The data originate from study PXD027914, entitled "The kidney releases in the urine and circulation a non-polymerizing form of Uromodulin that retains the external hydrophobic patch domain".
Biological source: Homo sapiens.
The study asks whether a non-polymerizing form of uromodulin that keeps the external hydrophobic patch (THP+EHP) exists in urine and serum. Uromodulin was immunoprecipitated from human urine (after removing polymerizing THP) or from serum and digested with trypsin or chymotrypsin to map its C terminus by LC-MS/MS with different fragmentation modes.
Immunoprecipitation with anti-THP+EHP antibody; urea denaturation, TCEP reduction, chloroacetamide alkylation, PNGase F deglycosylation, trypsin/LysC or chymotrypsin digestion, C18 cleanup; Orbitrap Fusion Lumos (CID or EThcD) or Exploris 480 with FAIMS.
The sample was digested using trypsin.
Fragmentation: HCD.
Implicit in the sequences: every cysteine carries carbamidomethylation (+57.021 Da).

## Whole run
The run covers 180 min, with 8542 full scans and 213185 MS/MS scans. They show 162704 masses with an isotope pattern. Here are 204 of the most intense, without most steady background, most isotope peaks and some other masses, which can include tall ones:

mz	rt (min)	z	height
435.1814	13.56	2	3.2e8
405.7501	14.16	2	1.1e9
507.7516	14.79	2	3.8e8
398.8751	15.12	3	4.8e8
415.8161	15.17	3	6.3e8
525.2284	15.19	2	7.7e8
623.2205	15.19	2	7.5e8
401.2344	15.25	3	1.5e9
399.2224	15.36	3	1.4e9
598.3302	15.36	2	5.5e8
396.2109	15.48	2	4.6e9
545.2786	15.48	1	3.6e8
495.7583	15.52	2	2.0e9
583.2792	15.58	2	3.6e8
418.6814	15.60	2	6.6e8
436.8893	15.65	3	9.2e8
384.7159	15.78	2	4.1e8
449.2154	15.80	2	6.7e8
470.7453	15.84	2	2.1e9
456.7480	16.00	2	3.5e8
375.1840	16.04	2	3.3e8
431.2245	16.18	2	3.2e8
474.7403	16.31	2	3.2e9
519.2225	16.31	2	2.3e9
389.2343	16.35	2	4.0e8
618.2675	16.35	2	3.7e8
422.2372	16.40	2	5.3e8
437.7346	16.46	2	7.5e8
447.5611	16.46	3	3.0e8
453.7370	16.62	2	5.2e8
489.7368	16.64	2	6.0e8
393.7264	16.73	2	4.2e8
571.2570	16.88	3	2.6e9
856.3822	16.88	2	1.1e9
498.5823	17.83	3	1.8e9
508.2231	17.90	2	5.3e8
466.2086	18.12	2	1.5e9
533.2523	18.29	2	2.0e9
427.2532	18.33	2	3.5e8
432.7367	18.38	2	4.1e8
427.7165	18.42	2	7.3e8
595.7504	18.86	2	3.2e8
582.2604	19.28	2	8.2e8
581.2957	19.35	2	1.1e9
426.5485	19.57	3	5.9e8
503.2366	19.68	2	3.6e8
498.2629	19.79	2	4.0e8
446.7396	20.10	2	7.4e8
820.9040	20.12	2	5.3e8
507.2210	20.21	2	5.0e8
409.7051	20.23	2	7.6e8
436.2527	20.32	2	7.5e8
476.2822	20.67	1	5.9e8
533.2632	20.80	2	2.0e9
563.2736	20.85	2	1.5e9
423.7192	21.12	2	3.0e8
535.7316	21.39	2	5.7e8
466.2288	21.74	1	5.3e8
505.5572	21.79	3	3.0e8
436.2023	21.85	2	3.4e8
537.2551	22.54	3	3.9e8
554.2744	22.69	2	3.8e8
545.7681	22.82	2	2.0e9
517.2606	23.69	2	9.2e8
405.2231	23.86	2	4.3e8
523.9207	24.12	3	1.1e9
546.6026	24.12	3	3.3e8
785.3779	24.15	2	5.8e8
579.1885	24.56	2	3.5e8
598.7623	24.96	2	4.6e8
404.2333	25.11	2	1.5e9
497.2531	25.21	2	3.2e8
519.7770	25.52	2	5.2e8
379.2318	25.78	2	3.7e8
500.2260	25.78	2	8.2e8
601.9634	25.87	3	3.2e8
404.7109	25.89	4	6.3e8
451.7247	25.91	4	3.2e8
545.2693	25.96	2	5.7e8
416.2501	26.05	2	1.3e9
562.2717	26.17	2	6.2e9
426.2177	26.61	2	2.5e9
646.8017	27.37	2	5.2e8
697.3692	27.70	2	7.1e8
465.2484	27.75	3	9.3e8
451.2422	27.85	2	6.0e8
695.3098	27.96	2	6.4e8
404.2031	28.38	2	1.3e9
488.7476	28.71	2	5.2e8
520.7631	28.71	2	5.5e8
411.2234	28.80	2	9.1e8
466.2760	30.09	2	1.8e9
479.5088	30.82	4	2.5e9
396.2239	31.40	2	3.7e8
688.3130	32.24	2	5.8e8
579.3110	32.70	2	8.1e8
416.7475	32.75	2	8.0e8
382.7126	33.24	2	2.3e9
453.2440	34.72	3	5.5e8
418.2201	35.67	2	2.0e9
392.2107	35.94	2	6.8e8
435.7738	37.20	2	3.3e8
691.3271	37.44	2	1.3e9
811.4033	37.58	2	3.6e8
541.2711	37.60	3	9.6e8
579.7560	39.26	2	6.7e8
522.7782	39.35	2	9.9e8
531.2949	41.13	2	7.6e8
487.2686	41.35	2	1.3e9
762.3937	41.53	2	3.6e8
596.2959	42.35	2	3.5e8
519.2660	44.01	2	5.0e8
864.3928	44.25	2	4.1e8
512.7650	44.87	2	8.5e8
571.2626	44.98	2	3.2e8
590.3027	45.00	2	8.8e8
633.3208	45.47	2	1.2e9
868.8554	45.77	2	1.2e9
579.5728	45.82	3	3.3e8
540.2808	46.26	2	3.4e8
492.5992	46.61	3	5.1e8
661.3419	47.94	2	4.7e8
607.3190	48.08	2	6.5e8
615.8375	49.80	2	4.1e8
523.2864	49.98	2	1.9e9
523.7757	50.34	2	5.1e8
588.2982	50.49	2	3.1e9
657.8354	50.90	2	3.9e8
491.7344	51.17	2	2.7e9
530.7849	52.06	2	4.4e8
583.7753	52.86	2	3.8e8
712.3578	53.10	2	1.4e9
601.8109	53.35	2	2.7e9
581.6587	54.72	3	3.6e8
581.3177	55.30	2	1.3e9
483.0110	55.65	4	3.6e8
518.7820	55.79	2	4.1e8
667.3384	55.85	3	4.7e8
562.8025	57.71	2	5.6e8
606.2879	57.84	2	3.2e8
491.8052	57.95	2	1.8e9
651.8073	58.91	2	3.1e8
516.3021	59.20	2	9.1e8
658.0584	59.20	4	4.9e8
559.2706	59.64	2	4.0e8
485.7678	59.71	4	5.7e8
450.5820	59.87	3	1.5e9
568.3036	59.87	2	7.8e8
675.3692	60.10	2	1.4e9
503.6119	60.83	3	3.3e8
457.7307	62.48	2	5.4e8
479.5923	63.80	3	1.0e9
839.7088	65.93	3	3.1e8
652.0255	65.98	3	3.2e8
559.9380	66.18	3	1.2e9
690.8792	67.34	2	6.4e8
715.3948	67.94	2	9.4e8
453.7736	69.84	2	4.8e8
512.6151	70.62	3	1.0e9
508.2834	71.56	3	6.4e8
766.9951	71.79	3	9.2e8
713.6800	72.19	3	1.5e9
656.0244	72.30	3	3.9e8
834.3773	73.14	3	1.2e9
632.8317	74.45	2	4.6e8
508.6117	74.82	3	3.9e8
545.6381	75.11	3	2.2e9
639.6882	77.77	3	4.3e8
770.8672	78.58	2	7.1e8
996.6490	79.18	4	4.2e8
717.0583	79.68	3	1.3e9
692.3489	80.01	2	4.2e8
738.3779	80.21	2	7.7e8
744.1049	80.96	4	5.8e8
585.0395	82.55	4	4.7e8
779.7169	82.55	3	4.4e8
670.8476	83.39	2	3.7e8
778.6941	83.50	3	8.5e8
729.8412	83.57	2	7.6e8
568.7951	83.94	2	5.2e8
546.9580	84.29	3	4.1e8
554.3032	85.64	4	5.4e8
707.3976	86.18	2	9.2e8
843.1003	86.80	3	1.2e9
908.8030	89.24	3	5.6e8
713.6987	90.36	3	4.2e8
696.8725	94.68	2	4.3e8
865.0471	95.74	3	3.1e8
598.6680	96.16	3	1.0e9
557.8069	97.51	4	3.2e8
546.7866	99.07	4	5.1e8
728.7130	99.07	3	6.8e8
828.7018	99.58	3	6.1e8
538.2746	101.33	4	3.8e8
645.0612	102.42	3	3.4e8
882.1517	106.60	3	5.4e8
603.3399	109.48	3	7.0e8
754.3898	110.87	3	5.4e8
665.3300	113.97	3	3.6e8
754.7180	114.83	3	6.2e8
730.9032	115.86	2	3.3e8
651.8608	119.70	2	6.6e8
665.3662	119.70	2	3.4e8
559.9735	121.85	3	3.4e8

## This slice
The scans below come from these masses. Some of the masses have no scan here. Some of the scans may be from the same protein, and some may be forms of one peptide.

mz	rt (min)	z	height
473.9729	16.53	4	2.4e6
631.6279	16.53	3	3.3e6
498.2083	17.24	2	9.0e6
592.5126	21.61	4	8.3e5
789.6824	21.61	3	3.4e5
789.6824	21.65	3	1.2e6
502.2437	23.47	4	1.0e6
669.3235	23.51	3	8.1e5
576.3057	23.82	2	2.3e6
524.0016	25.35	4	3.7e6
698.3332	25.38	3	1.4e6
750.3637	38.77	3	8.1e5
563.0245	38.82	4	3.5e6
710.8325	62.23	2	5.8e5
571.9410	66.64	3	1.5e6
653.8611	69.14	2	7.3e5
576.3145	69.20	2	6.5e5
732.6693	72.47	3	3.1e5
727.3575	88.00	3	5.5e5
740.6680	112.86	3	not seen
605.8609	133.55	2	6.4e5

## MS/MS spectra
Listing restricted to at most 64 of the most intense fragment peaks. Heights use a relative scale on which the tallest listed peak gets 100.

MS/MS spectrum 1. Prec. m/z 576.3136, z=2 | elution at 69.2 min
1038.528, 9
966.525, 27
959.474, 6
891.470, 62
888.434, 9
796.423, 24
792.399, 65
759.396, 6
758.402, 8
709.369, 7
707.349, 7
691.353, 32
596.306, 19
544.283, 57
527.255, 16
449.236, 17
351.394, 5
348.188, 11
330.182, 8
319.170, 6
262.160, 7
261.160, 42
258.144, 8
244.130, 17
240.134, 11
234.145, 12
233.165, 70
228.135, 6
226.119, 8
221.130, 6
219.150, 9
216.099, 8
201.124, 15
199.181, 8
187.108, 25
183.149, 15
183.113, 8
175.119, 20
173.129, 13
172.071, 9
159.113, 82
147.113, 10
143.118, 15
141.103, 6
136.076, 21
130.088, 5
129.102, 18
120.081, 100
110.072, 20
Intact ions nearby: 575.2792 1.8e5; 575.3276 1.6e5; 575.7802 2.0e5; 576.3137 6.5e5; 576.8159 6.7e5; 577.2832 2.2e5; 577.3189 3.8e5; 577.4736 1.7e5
Fragment assignments: {"120.081": "Imm-F", "233.165": "a2", "792.399": "y7", "891.470": "y8", "544.283": "y5", "261.160": "b2", "691.353": "y6", "175.119": "y1", "527.255": "y5-NH3", "201.124": "internal VT", "173.129": "internal VT-CO", "1038.528": "y9", "226.119": "internal PQ", "183.113": "internal VT-H2O", "319.170": "y3"}
Best candidate: LFVTFPQGSR - very strong

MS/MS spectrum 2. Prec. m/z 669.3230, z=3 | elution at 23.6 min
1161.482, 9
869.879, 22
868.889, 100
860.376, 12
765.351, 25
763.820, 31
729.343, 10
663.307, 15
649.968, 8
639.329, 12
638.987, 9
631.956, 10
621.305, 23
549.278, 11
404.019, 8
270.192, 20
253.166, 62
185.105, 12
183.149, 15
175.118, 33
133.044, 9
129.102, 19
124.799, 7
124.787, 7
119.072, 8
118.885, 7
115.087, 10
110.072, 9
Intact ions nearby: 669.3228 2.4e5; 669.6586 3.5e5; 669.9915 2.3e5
Fragment assignments: {"868.889": "y15++", "253.166": "b2-NH3", "175.118": "y1", "763.820": "y13++", "765.351": "y6", "621.305": "b11++", "270.192": "b2", "860.376": "y15-NH3++", "549.278": "y4", "729.343": "b13++", "133.044": "Imm-C(cam)"}
Best candidate: LRPIGASCRDDSECITR - strong

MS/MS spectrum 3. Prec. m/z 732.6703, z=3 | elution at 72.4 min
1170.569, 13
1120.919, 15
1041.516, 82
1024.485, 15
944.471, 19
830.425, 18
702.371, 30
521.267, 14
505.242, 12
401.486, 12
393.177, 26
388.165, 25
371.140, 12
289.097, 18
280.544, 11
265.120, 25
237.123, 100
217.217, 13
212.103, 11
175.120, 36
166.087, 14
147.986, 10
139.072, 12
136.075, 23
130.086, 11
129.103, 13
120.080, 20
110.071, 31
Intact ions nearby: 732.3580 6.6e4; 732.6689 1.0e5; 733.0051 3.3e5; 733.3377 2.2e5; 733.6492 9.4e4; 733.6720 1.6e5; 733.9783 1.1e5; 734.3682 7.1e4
Fragment assignments: {"237.123": "a2", "1041.516": "y8", "175.120": "y1", "702.371": "y5", "393.177": "b3", "388.165": "internal QVC", "265.120": "b2", "136.075": "Imm-Y", "944.471": "y7", "289.097": "internal CQ", "830.425": "y6", "521.267": "y8++", "1170.569": "y9", "212.103": "internal PN"}
Best candidate: TYQVCQVM[Oxidation]EPNQNNWLR - very strong

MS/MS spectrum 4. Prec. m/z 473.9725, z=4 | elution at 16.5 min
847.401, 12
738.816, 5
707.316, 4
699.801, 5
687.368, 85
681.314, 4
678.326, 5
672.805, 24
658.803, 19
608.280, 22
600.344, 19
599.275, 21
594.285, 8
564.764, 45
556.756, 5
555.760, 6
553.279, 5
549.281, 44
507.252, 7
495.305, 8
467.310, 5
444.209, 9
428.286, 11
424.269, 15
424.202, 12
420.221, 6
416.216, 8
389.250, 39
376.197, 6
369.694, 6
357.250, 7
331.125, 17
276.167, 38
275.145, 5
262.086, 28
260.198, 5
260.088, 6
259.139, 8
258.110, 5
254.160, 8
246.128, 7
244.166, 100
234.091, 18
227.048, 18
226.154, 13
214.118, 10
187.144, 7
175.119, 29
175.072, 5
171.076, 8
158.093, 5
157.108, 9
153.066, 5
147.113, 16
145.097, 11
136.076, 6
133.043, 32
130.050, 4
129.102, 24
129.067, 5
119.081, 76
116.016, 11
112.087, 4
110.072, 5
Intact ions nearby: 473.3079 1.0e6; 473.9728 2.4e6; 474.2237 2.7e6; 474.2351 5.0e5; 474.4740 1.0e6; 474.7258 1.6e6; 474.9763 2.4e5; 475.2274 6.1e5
Compared with scan 2, this peptide measures about 113.09 Da lighter. Shared peaks include that scan's y1 and y4. Shifted by that mass, divided by the ion's charge: scan 2's b11++ to 564.764 (b10++ here), b13++ to 672.805 (b12++ here).
Fragment assignments: {"564.764": "b10++", "549.281": "y4", "389.250": "y3", "276.167": "y2", "133.043": "Imm-C(cam)", "175.119": "y1", "672.805": "b12++", "608.280": "b11++", "599.275": "b11-H2O++", "424.269": "b4", "157.108": "y1-H2O", "259.139": "y2-NH3", "254.160": "b2", "495.305": "b5", "507.252": "b9++", "555.760": "b10-H2O++", "158.093": "y1-NH3", "699.801": "y11++", "467.310": "a5", "275.145": "y4++", "678.326": "y5", "112.087": "Imm-R-NH3"}
Best candidate: RPIGASCRDDSECITR - very strong

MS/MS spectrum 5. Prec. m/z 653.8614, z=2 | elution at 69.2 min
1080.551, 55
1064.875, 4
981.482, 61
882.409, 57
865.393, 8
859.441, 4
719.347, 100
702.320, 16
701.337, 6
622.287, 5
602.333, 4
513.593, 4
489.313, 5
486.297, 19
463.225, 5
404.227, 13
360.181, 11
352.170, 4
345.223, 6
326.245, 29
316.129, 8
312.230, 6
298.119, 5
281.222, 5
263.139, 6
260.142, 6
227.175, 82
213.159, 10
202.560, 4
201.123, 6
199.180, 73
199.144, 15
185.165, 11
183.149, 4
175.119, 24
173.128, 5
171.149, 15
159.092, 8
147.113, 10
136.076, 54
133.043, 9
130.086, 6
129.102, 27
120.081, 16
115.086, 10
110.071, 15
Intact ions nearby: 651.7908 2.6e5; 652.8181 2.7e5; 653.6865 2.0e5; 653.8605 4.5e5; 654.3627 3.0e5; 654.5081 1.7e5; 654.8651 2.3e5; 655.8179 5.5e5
Fragment assignments: -
Best candidate: none found

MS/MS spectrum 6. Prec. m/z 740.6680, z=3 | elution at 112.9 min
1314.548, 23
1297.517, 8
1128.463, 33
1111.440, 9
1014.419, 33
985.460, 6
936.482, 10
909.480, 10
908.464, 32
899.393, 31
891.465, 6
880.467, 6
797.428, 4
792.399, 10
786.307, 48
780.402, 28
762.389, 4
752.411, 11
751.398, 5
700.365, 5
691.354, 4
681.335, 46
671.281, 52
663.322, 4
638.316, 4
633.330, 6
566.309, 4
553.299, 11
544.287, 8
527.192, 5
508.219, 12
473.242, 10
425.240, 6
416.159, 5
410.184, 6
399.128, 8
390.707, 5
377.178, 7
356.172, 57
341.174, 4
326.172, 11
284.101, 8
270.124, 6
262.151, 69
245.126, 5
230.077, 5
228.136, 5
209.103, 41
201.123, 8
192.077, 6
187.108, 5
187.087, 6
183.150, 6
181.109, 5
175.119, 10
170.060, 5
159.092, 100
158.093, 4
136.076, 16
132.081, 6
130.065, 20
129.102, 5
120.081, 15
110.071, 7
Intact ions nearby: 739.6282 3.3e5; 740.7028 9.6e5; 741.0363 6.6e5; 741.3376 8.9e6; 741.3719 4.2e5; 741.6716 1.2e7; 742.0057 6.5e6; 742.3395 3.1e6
Against scan 1, the neutral mass is about 1068.37 Da heavier. Recurring here: that scan's y1, y5, y6, y7 and y8.
Fragment assignments: {"262.151": "y2", "136.076": "Imm-Y", "120.081": "Imm-F", "792.399": "y7", "175.119": "y1", "201.123": "a2", "544.287": "y5", "891.465": "y8", "245.126": "y2-NH3", "691.354": "y6", "158.093": "y1-NH3"}
Best candidate: VEDEGN[Deamidated]YTCLFVTFPQGSR - weak

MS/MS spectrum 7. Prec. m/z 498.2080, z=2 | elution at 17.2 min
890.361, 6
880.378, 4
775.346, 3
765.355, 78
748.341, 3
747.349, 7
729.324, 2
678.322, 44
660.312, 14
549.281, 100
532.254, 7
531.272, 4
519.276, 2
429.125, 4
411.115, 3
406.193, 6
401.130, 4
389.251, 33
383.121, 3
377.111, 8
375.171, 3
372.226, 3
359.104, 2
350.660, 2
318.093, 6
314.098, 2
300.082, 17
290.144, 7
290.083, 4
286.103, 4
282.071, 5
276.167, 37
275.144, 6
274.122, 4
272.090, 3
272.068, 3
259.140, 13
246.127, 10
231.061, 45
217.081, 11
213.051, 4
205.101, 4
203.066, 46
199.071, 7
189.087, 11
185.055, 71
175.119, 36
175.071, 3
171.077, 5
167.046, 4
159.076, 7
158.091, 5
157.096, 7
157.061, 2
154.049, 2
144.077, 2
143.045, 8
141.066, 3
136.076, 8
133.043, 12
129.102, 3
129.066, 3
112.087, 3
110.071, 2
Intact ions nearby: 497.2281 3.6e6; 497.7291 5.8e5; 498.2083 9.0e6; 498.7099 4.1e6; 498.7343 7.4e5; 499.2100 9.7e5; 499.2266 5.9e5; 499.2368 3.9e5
Relative to scan 4, the neutral mass is about 897.46 Da lighter. Recurring here: scan 4's y1, y2, y3, y4, y4++ and y5.
Fragment assignments: {"549.281": "y4", "765.355": "y6", "203.066": "a2", "231.061": "b2", "678.322": "y5", "276.167": "y2", "175.119": "y1", "389.251": "y3", "300.082": "b3-H2O", "660.312": "y5-H2O", "259.140": "y2-NH3", "133.043": "Imm-C(cam)", "217.081": "internal SE", "189.087": "internal SE-CO", "246.127": "internal CI-CO", "377.111": "internal SEC", "532.254": "y4-NH3", "199.071": "internal SE-H2O", "747.349": "y6-H2O", "318.093": "b3", "275.144": "y4++", "158.091": "y1-NH3", "290.083": "internal EC", "213.051": "b2-H2O", "429.125": "b4-H2O", "274.122": "internal CI", "880.378": "y7", "531.272": "y4-H2O", "372.226": "y3-NH3", "112.087": "Imm-R-NH3", "375.171": "internal CIT", "272.068": "internal EC-H2O", "359.104": "internal SEC-H2O"}
Best candidate: DDSECITR - very strong

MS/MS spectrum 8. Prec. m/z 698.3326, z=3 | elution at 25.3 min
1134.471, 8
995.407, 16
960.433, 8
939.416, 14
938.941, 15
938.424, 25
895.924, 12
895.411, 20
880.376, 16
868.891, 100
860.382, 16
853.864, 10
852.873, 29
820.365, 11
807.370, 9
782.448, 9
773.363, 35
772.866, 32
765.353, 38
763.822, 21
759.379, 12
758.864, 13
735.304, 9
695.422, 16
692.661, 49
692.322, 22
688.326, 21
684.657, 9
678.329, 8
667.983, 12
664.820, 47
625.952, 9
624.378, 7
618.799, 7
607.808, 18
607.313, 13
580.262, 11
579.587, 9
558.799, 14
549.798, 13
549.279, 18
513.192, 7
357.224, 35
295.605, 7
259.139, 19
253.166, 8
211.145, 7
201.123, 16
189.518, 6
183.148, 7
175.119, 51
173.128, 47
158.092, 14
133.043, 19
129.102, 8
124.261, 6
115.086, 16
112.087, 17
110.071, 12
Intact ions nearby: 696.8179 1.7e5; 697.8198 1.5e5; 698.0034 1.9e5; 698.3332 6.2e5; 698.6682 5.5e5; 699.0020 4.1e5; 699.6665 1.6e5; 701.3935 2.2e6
Against scan 2, this peptide measures about 87.03 Da heavier. The peaks in common include scan 2's y1, y4, y6, y13++ and y15++. Moved by the same mass, divided by the ion's charge: that scan's b2 to 357.224 (b3 here), b11++ to 664.820 (b12++ here), b13++ to 772.866 (b14++ here).
Fragment assignments: {"868.891": "y15++", "175.119": "y1", "692.661": "precursor-NH3+++", "664.820": "b12++", "173.128": "a2", "765.353": "y6", "773.363": "b14++ isotope", "357.224": "b3", "772.866": "b14++", "852.873": "b15++", "938.424": "y16-NH3++", "692.322": "precursor-H2O+++", "763.822": "y13++", "259.139": "y2-NH3", "133.043": "Imm-C(cam)", "549.279": "y4", "112.087": "Imm-R-NH3", "995.407": "y8", "880.376": "y7", "695.422": "b7", "201.123": "b2", "860.382": "y15-NH3++", "158.092": "y1-NH3", "607.313": "b11++", "549.798": "b10++", "820.365": "y14++", "735.304": "y12++", "782.448": "b8", "678.329": "y5", "1134.471": "y9-NH3", "183.148": "internal PI-CO", "624.378": "b6", "211.145": "internal PI"}
Best candidate: SLRPIGASCRDDSECITR - very strong

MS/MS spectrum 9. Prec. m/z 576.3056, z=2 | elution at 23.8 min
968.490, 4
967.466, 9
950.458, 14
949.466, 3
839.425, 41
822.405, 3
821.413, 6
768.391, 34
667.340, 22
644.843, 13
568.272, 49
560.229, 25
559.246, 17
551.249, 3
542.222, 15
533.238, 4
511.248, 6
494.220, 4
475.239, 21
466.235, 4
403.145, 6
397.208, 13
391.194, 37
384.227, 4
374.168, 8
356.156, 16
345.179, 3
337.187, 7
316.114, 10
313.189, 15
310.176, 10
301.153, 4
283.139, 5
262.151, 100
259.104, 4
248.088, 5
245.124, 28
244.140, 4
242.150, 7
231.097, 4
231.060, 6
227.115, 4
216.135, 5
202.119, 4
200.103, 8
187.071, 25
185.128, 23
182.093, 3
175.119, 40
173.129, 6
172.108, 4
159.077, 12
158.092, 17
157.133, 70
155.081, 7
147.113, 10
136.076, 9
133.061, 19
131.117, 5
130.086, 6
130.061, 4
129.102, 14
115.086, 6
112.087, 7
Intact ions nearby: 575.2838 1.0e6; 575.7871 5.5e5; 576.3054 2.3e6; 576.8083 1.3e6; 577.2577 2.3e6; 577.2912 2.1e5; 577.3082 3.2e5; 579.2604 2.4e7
Fragment assignments: {"157.133": "a2", "568.272": "y5", "839.425": "y8", "768.391": "y7", "185.128": "b2", "667.340": "y6", "475.239": "y9-H2O++", "313.189": "b3", "129.102": "y1-H2O", "950.458": "y9-NH3", "397.208": "y3", "310.176": "y2", "147.113": "y1", "136.076": "Imm-Y", "200.103": "internal QA", "242.150": "internal LQ", "130.086": "y1-NH3", "511.248": "y4", "821.413": "y8-H2O", "283.139": "internal QAT-H2O", "172.108": "internal QA-CO", "301.153": "internal QAT", "259.104": "internal GNS", "384.227": "b4", "494.220": "y4-NH3", "822.405": "y8-NH3", "949.466": "y9-H2O", "551.249": "y5-NH3"}
Best candidate: ALQATVGNSYK - very strong

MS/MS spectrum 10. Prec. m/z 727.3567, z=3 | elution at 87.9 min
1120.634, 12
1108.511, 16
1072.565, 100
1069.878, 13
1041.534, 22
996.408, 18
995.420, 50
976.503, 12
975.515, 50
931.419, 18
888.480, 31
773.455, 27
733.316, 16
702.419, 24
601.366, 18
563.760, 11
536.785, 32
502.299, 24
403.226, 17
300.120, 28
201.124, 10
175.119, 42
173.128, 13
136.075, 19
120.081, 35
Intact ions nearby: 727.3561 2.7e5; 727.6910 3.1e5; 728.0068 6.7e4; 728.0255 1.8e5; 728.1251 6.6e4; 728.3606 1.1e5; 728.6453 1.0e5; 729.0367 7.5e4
Fragment assignments: {"1072.565": "y10", "975.515": "y9", "995.420": "b9", "175.119": "y1", "120.081": "Imm-F", "536.785": "y10++", "888.480": "y8", "300.120": "internal PSD", "773.455": "y7", "502.299": "y4", "702.419": "y6", "601.366": "y5", "931.419": "b9-CH4SO", "403.226": "y3", "733.316": "b7", "1108.511": "b10", "173.128": "internal TV-CO", "201.124": "internal TV"}
Best candidate: SGPKN[Deamidated]M[Oxidation]TFDLPSDATVVLN[Deamidated]R - strong; else SGP[Oxidation]KN[Deamidated]MTFDLPSDATVVLN[Deamidated]R - very weak
Too few site-determining ions to place the modification firmly.

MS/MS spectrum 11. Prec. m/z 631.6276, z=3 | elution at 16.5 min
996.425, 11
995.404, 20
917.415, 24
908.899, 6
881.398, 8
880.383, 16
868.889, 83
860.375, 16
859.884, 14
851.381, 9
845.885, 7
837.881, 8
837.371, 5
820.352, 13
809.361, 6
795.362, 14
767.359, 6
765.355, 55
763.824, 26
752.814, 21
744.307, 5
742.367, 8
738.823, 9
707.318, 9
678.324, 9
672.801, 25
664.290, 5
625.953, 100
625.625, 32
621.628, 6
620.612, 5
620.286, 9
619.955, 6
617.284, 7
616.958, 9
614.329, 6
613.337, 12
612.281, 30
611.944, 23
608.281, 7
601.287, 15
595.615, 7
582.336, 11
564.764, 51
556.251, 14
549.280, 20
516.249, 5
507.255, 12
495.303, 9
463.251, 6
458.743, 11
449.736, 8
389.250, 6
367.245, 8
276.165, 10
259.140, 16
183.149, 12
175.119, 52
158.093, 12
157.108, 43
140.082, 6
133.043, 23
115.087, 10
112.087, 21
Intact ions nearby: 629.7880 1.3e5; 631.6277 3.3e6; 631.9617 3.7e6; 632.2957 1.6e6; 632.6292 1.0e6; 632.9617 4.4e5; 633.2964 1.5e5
The same neutral mass as scan 4, at another charge and at about the same time. Shared peaks include that scan's b10++, b11++, b12++, y1, y2, y3, y4 and y5.
Fragment assignments: {"625.953": "precursor-NH3+++", "868.889": "y15++", "765.355": "y6", "175.119": "y1", "564.764": "b10++", "157.108": "y1-H2O", "625.625": "precursor-H2O+++", "763.824": "y13++", "672.801": "b12++", "133.043": "Imm-C(cam)", "112.087": "Imm-R-NH3", "752.814": "b13++", "995.404": "y8", "549.280": "y4", "880.383": "y7", "860.375": "y15-NH3++", "259.140": "y2-NH3", "556.251": "b10-NH3++", "859.884": "b15++", "820.352": "y14++", "158.093": "y1-NH3", "507.255": "b9++", "582.336": "b6", "276.165": "y2", "495.303": "b5", "678.324": "y5", "367.245": "b3", "449.736": "b8++", "742.367": "b7", "608.281": "b11++", "809.361": "b14++", "389.250": "y3", "744.307": "b13-NH3++", "664.290": "b12-NH3++"}
Best candidate: RPIGASCRDDSECITR - very strong

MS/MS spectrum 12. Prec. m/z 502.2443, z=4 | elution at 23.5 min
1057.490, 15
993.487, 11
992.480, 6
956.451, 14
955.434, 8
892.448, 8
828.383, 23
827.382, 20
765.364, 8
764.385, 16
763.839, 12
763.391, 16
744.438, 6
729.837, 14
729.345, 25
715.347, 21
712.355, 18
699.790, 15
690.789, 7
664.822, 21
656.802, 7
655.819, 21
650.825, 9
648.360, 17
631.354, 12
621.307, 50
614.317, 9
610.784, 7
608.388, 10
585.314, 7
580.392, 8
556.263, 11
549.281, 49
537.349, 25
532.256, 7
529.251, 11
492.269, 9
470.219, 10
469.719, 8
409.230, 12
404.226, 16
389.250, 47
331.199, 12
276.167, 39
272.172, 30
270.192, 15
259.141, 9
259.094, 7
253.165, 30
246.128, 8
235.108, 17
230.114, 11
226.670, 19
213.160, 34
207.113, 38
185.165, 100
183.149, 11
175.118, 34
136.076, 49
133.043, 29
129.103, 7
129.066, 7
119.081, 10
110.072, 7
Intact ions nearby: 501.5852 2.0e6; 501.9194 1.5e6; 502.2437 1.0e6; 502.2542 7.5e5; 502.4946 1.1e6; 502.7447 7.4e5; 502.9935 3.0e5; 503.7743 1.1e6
Same neutral mass as scan 2, at another charge and at about the same time. Recurring here: that scan's b2, b11++, b13++, y1 and y4.
Fragment assignments: {"621.307": "b11++", "549.281": "y4", "389.250": "y3", "276.167": "y2", "175.118": "y1", "253.165": "b2-NH3", "133.043": "Imm-C(cam)", "729.345": "b13++", "537.349": "b5", "664.822": "b12++", "655.819": "b12-H2O++", "699.790": "y11++", "270.192": "b2", "608.388": "b6", "259.141": "y2-NH3", "580.392": "a6", "690.789": "y11-H2O++", "532.256": "y4-NH3"}
Best candidate: LRPIGASCRDDSECITR - very strong

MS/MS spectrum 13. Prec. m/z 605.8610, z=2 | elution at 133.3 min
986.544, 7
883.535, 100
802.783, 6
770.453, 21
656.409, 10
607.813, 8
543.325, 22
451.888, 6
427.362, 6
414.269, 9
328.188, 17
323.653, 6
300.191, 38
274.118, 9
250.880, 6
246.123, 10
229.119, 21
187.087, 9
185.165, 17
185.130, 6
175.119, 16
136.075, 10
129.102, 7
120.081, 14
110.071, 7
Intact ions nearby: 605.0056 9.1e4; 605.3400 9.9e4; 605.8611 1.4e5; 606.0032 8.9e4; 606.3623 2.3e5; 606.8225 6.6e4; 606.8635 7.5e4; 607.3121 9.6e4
Fragment assignments: {"883.535": "y8", "300.191": "a3", "229.119": "b2", "328.188": "b3", "175.119": "y1"}
Best candidate: LDVKPLEAVAR - strong

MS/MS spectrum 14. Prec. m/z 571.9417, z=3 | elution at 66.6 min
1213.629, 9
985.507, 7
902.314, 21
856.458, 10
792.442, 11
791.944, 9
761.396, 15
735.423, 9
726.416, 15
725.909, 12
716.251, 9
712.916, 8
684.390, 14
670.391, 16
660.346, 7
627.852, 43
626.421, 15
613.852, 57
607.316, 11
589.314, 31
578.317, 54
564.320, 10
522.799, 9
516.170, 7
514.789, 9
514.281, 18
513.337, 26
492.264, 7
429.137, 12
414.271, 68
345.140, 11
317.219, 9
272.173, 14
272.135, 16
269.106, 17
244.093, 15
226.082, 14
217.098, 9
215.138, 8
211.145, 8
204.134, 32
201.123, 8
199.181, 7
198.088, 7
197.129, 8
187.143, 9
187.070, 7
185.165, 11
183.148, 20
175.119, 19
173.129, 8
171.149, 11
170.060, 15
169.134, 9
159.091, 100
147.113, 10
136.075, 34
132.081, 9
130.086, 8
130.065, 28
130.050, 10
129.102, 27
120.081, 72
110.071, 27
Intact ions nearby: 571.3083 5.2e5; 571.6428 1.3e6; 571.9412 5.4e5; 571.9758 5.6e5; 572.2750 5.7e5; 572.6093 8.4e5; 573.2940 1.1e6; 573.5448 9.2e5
Fragment assignments: {"159.091": "Imm-W", "414.271": "y4", "204.134": "y2", "129.102": "y1-H2O", "110.071": "Imm-H", "513.337": "y5", "902.314": "b8", "269.106": "b2", "626.421": "y6", "429.137": "b3", "345.140": "internal SAEG", "147.113": "y1", "716.251": "b6", "317.219": "y3", "130.086": "y1-NH3", "516.170": "b4"}
Best candidate: MHCSAEGEWLVPIGK - very strong

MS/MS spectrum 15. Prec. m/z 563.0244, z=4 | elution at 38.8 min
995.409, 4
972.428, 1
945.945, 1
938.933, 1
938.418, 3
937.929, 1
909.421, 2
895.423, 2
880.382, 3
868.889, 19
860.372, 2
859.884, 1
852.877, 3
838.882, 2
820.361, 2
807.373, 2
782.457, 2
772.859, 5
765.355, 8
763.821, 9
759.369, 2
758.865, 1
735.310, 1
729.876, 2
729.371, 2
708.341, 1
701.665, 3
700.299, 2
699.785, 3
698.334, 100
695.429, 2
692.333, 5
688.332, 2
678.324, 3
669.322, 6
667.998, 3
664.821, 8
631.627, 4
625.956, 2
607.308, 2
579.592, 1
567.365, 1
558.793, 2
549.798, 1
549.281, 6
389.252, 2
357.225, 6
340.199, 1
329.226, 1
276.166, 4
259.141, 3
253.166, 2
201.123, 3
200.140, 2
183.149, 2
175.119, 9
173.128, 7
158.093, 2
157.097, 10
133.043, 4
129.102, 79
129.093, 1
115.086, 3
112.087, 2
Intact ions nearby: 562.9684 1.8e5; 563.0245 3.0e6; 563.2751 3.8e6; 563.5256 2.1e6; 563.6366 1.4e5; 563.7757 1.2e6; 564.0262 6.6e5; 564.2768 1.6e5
Relative to scan 8, this peptide measures about 156.09 Da heavier. Shared peaks include that scan's y5, y6, y7, y8, y12++, y13++, y14++ and y15++.
Fragment assignments: {"698.334": "y18+++", "129.102": "a2", "868.889": "y15++", "157.097": "b2", "175.119": "y1", "763.821": "y13++", "765.355": "y6", "173.128": "internal SL-CO", "357.225": "internal SLR", "549.281": "y4", "669.322": "y17+++", "692.333": "b19+++", "133.043": "Imm-C(cam)", "631.627": "y16+++", "995.409": "y8", "276.166": "y2", "699.785": "y11++", "880.382": "y7", "938.418": "y16-NH3++", "678.324": "y5", "259.141": "y2-NH3", "201.123": "internal SL", "112.087": "Imm-R-NH3", "389.252": "y3", "158.093": "y1-NH3", "820.361": "y14++", "860.372": "y15-NH3++", "859.884": "y15-H2O++", "579.592": "y15+++", "735.310": "y12++", "937.929": "y16-H2O++"}
Best candidate: GVSLRPIGASCRDDSECITR - very strong

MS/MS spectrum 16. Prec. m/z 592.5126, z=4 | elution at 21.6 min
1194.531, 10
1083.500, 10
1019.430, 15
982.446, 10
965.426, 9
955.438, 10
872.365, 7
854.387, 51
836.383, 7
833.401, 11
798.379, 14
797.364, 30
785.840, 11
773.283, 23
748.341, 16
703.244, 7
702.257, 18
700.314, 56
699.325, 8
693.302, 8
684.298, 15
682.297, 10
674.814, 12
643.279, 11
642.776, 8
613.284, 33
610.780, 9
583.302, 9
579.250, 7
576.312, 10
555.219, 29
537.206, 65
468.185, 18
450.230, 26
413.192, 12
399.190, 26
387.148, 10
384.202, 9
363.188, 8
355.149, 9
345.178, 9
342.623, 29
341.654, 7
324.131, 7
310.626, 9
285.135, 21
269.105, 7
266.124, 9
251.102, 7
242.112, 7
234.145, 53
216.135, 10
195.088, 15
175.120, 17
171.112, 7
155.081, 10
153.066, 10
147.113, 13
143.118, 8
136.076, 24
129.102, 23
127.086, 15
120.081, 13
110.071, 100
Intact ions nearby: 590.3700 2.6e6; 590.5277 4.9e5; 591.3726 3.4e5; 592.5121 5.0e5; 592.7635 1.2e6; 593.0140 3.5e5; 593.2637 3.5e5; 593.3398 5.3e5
Fragment assignments: {"110.071": "Imm-H", "537.206": "b6-H2O", "700.314": "y6", "234.145": "y2", "854.387": "y8", "613.284": "y5", "797.364": "y7", "555.219": "b6", "342.623": "b7-H2O++", "399.190": "y7++", "136.076": "Imm-Y", "773.283": "b8", "129.102": "y1-H2O", "285.135": "internal FH", "702.257": "b7", "468.185": "b5", "748.341": "y13++", "684.298": "b13-H2O++", "195.088": "b2", "127.086": "internal GP-CO", "1019.430": "b10", "147.113": "y1", "120.081": "Imm-F", "674.814": "y12++", "413.192": "internal FHQ", "833.401": "y15++", "643.279": "b12++ isotope", "785.840": "b15++", "216.135": "y2-H2O", "1194.531": "y11-NH3", "387.148": "b8++", "982.446": "y9", "682.297": "y6-H2O", "1083.500": "y10", "155.081": "internal GP", "345.178": "y3-H2O", "965.426": "y9-NH3", "384.202": "internal VFH", "266.124": "internal HQ", "693.302": "b13++", "363.188": "y3", "143.118": "internal AV-CO", "642.776": "b12++", "872.365": "b9", "171.112": "internal AV", "269.105": "b6-H2O++", "341.654": "y6-H2O++", "242.112": "internal GPS", "836.383": "y8-H2O", "251.102": "internal SY", "324.131": "b3"}
Best candidate: HGESGSM[Oxidation]AVFHQTQGPSYSESK - very strong

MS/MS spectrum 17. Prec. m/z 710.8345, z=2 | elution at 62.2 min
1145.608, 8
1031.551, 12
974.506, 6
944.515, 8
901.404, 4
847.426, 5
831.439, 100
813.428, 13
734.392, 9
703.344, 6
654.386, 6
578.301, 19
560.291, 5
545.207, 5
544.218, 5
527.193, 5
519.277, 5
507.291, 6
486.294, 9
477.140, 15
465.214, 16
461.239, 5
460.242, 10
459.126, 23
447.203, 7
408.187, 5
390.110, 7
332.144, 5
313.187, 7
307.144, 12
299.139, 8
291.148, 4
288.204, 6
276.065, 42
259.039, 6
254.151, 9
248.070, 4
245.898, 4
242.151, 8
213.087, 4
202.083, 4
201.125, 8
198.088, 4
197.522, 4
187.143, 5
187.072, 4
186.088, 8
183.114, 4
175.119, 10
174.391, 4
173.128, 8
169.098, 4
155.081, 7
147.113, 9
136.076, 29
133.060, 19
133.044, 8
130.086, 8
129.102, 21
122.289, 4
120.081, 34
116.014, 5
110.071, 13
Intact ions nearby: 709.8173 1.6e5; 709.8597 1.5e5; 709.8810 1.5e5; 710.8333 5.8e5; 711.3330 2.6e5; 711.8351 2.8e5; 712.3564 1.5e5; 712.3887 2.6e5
Fragment assignments: {"831.439": "y8", "276.065": "b2", "459.126": "b4-H2O", "129.102": "y1-H2O", "578.301": "y5", "465.214": "y4", "477.140": "b4", "813.428": "y8-H2O", "1031.551": "y10", "307.144": "y2", "147.113": "y1", "254.151": "internal PGV", "734.392": "y7", "133.044": "Imm-C(cam)", "944.515": "y9", "130.086": "y1-NH3", "173.128": "internal SL-CO", "201.125": "internal SL", "1145.608": "y11", "155.081": "internal PG", "390.110": "b3", "447.203": "y4-H2O", "560.291": "y5-H2O", "408.187": "y3", "248.070": "a2", "202.083": "internal NS", "183.114": "internal SL-H2O"}
Best candidate: DCNSLPGVLGTCK - very strong

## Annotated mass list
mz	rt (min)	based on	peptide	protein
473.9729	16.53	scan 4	RPIGASCRDDSECITR	LEAP2
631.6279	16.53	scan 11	RPIGASCRDDSECITR	LEAP2
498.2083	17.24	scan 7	DDSECITR	LEAP2
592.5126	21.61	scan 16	HGESGSM[Oxidation]AVFHQTQGPSYSESK	PVR
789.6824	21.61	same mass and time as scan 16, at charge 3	HGESGSM[Oxidation]AVFHQTQGPSYSESK	PVR
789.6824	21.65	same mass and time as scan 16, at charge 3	HGESGSM[Oxidation]AVFHQTQGPSYSESK	PVR
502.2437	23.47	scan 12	LRPIGASCRDDSECITR	LEAP2
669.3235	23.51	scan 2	LRPIGASCRDDSECITR	LEAP2
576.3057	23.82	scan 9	ALQATVGNSYK	LAMP1
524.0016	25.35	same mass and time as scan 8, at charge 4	SLRPIGASCRDDSECITR	LEAP2
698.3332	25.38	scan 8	SLRPIGASCRDDSECITR	LEAP2
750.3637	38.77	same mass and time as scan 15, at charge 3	GVSLRPIGASCRDDSECITR	LEAP2
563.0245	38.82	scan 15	GVSLRPIGASCRDDSECITR	LEAP2
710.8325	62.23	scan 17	DCNSLPGVLGTCK	EPHA7
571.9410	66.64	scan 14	MHCSAEGEWLVPIGK	EPHA7 (or a close relative)
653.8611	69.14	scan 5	unknown	-
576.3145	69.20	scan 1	LFVTFPQGSR	PVR
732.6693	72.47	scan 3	TYQVCQVM[Oxidation]EPNQNNWLR	EPHA7
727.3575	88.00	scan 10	SGPKN[Deamidated]M[Oxidation]TFDLPSDATVVLN[Deamidated]R (site uncertain)	LAMP1
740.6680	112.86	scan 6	VEDEGN[Deamidated]YTCLFVTFPQGSR (uncertain)	PVR, if the peptide is right
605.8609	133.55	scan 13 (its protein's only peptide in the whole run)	LDVKPLEAVAR	FSIP2 (rests on one peptide)

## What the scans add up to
- Scans 1 and 16: 2 peptides of Poliovirus receptor (PVR, P15151). These scans cover residues 69-90 and 124-133 of its 417 residues. Scan 6 may belong here too.
- Scans 2, 4, 7, 8, 11, 12 and 15: 5 peptides of Liver-expressed antimicrobial peptide 2 (LEAP2, Q969E1). These scans cover residues 44-63 of its 77 residues.
- Scans 3, 14 and 17: 3 peptides of Ephrin type-A receptor 7 (EPHA7, Q15375). These scans cover residues 70-86, 108-120 and 248-262 of its 998 residues. 1 of the peptides could also come from a close relative.
- Scans 9 and 10: 2 peptides of Lysosome-associated membrane glycoprotein 1 (LAMP1, P11279). These scans cover residues 58-77 and 327-337 of its 417 residues.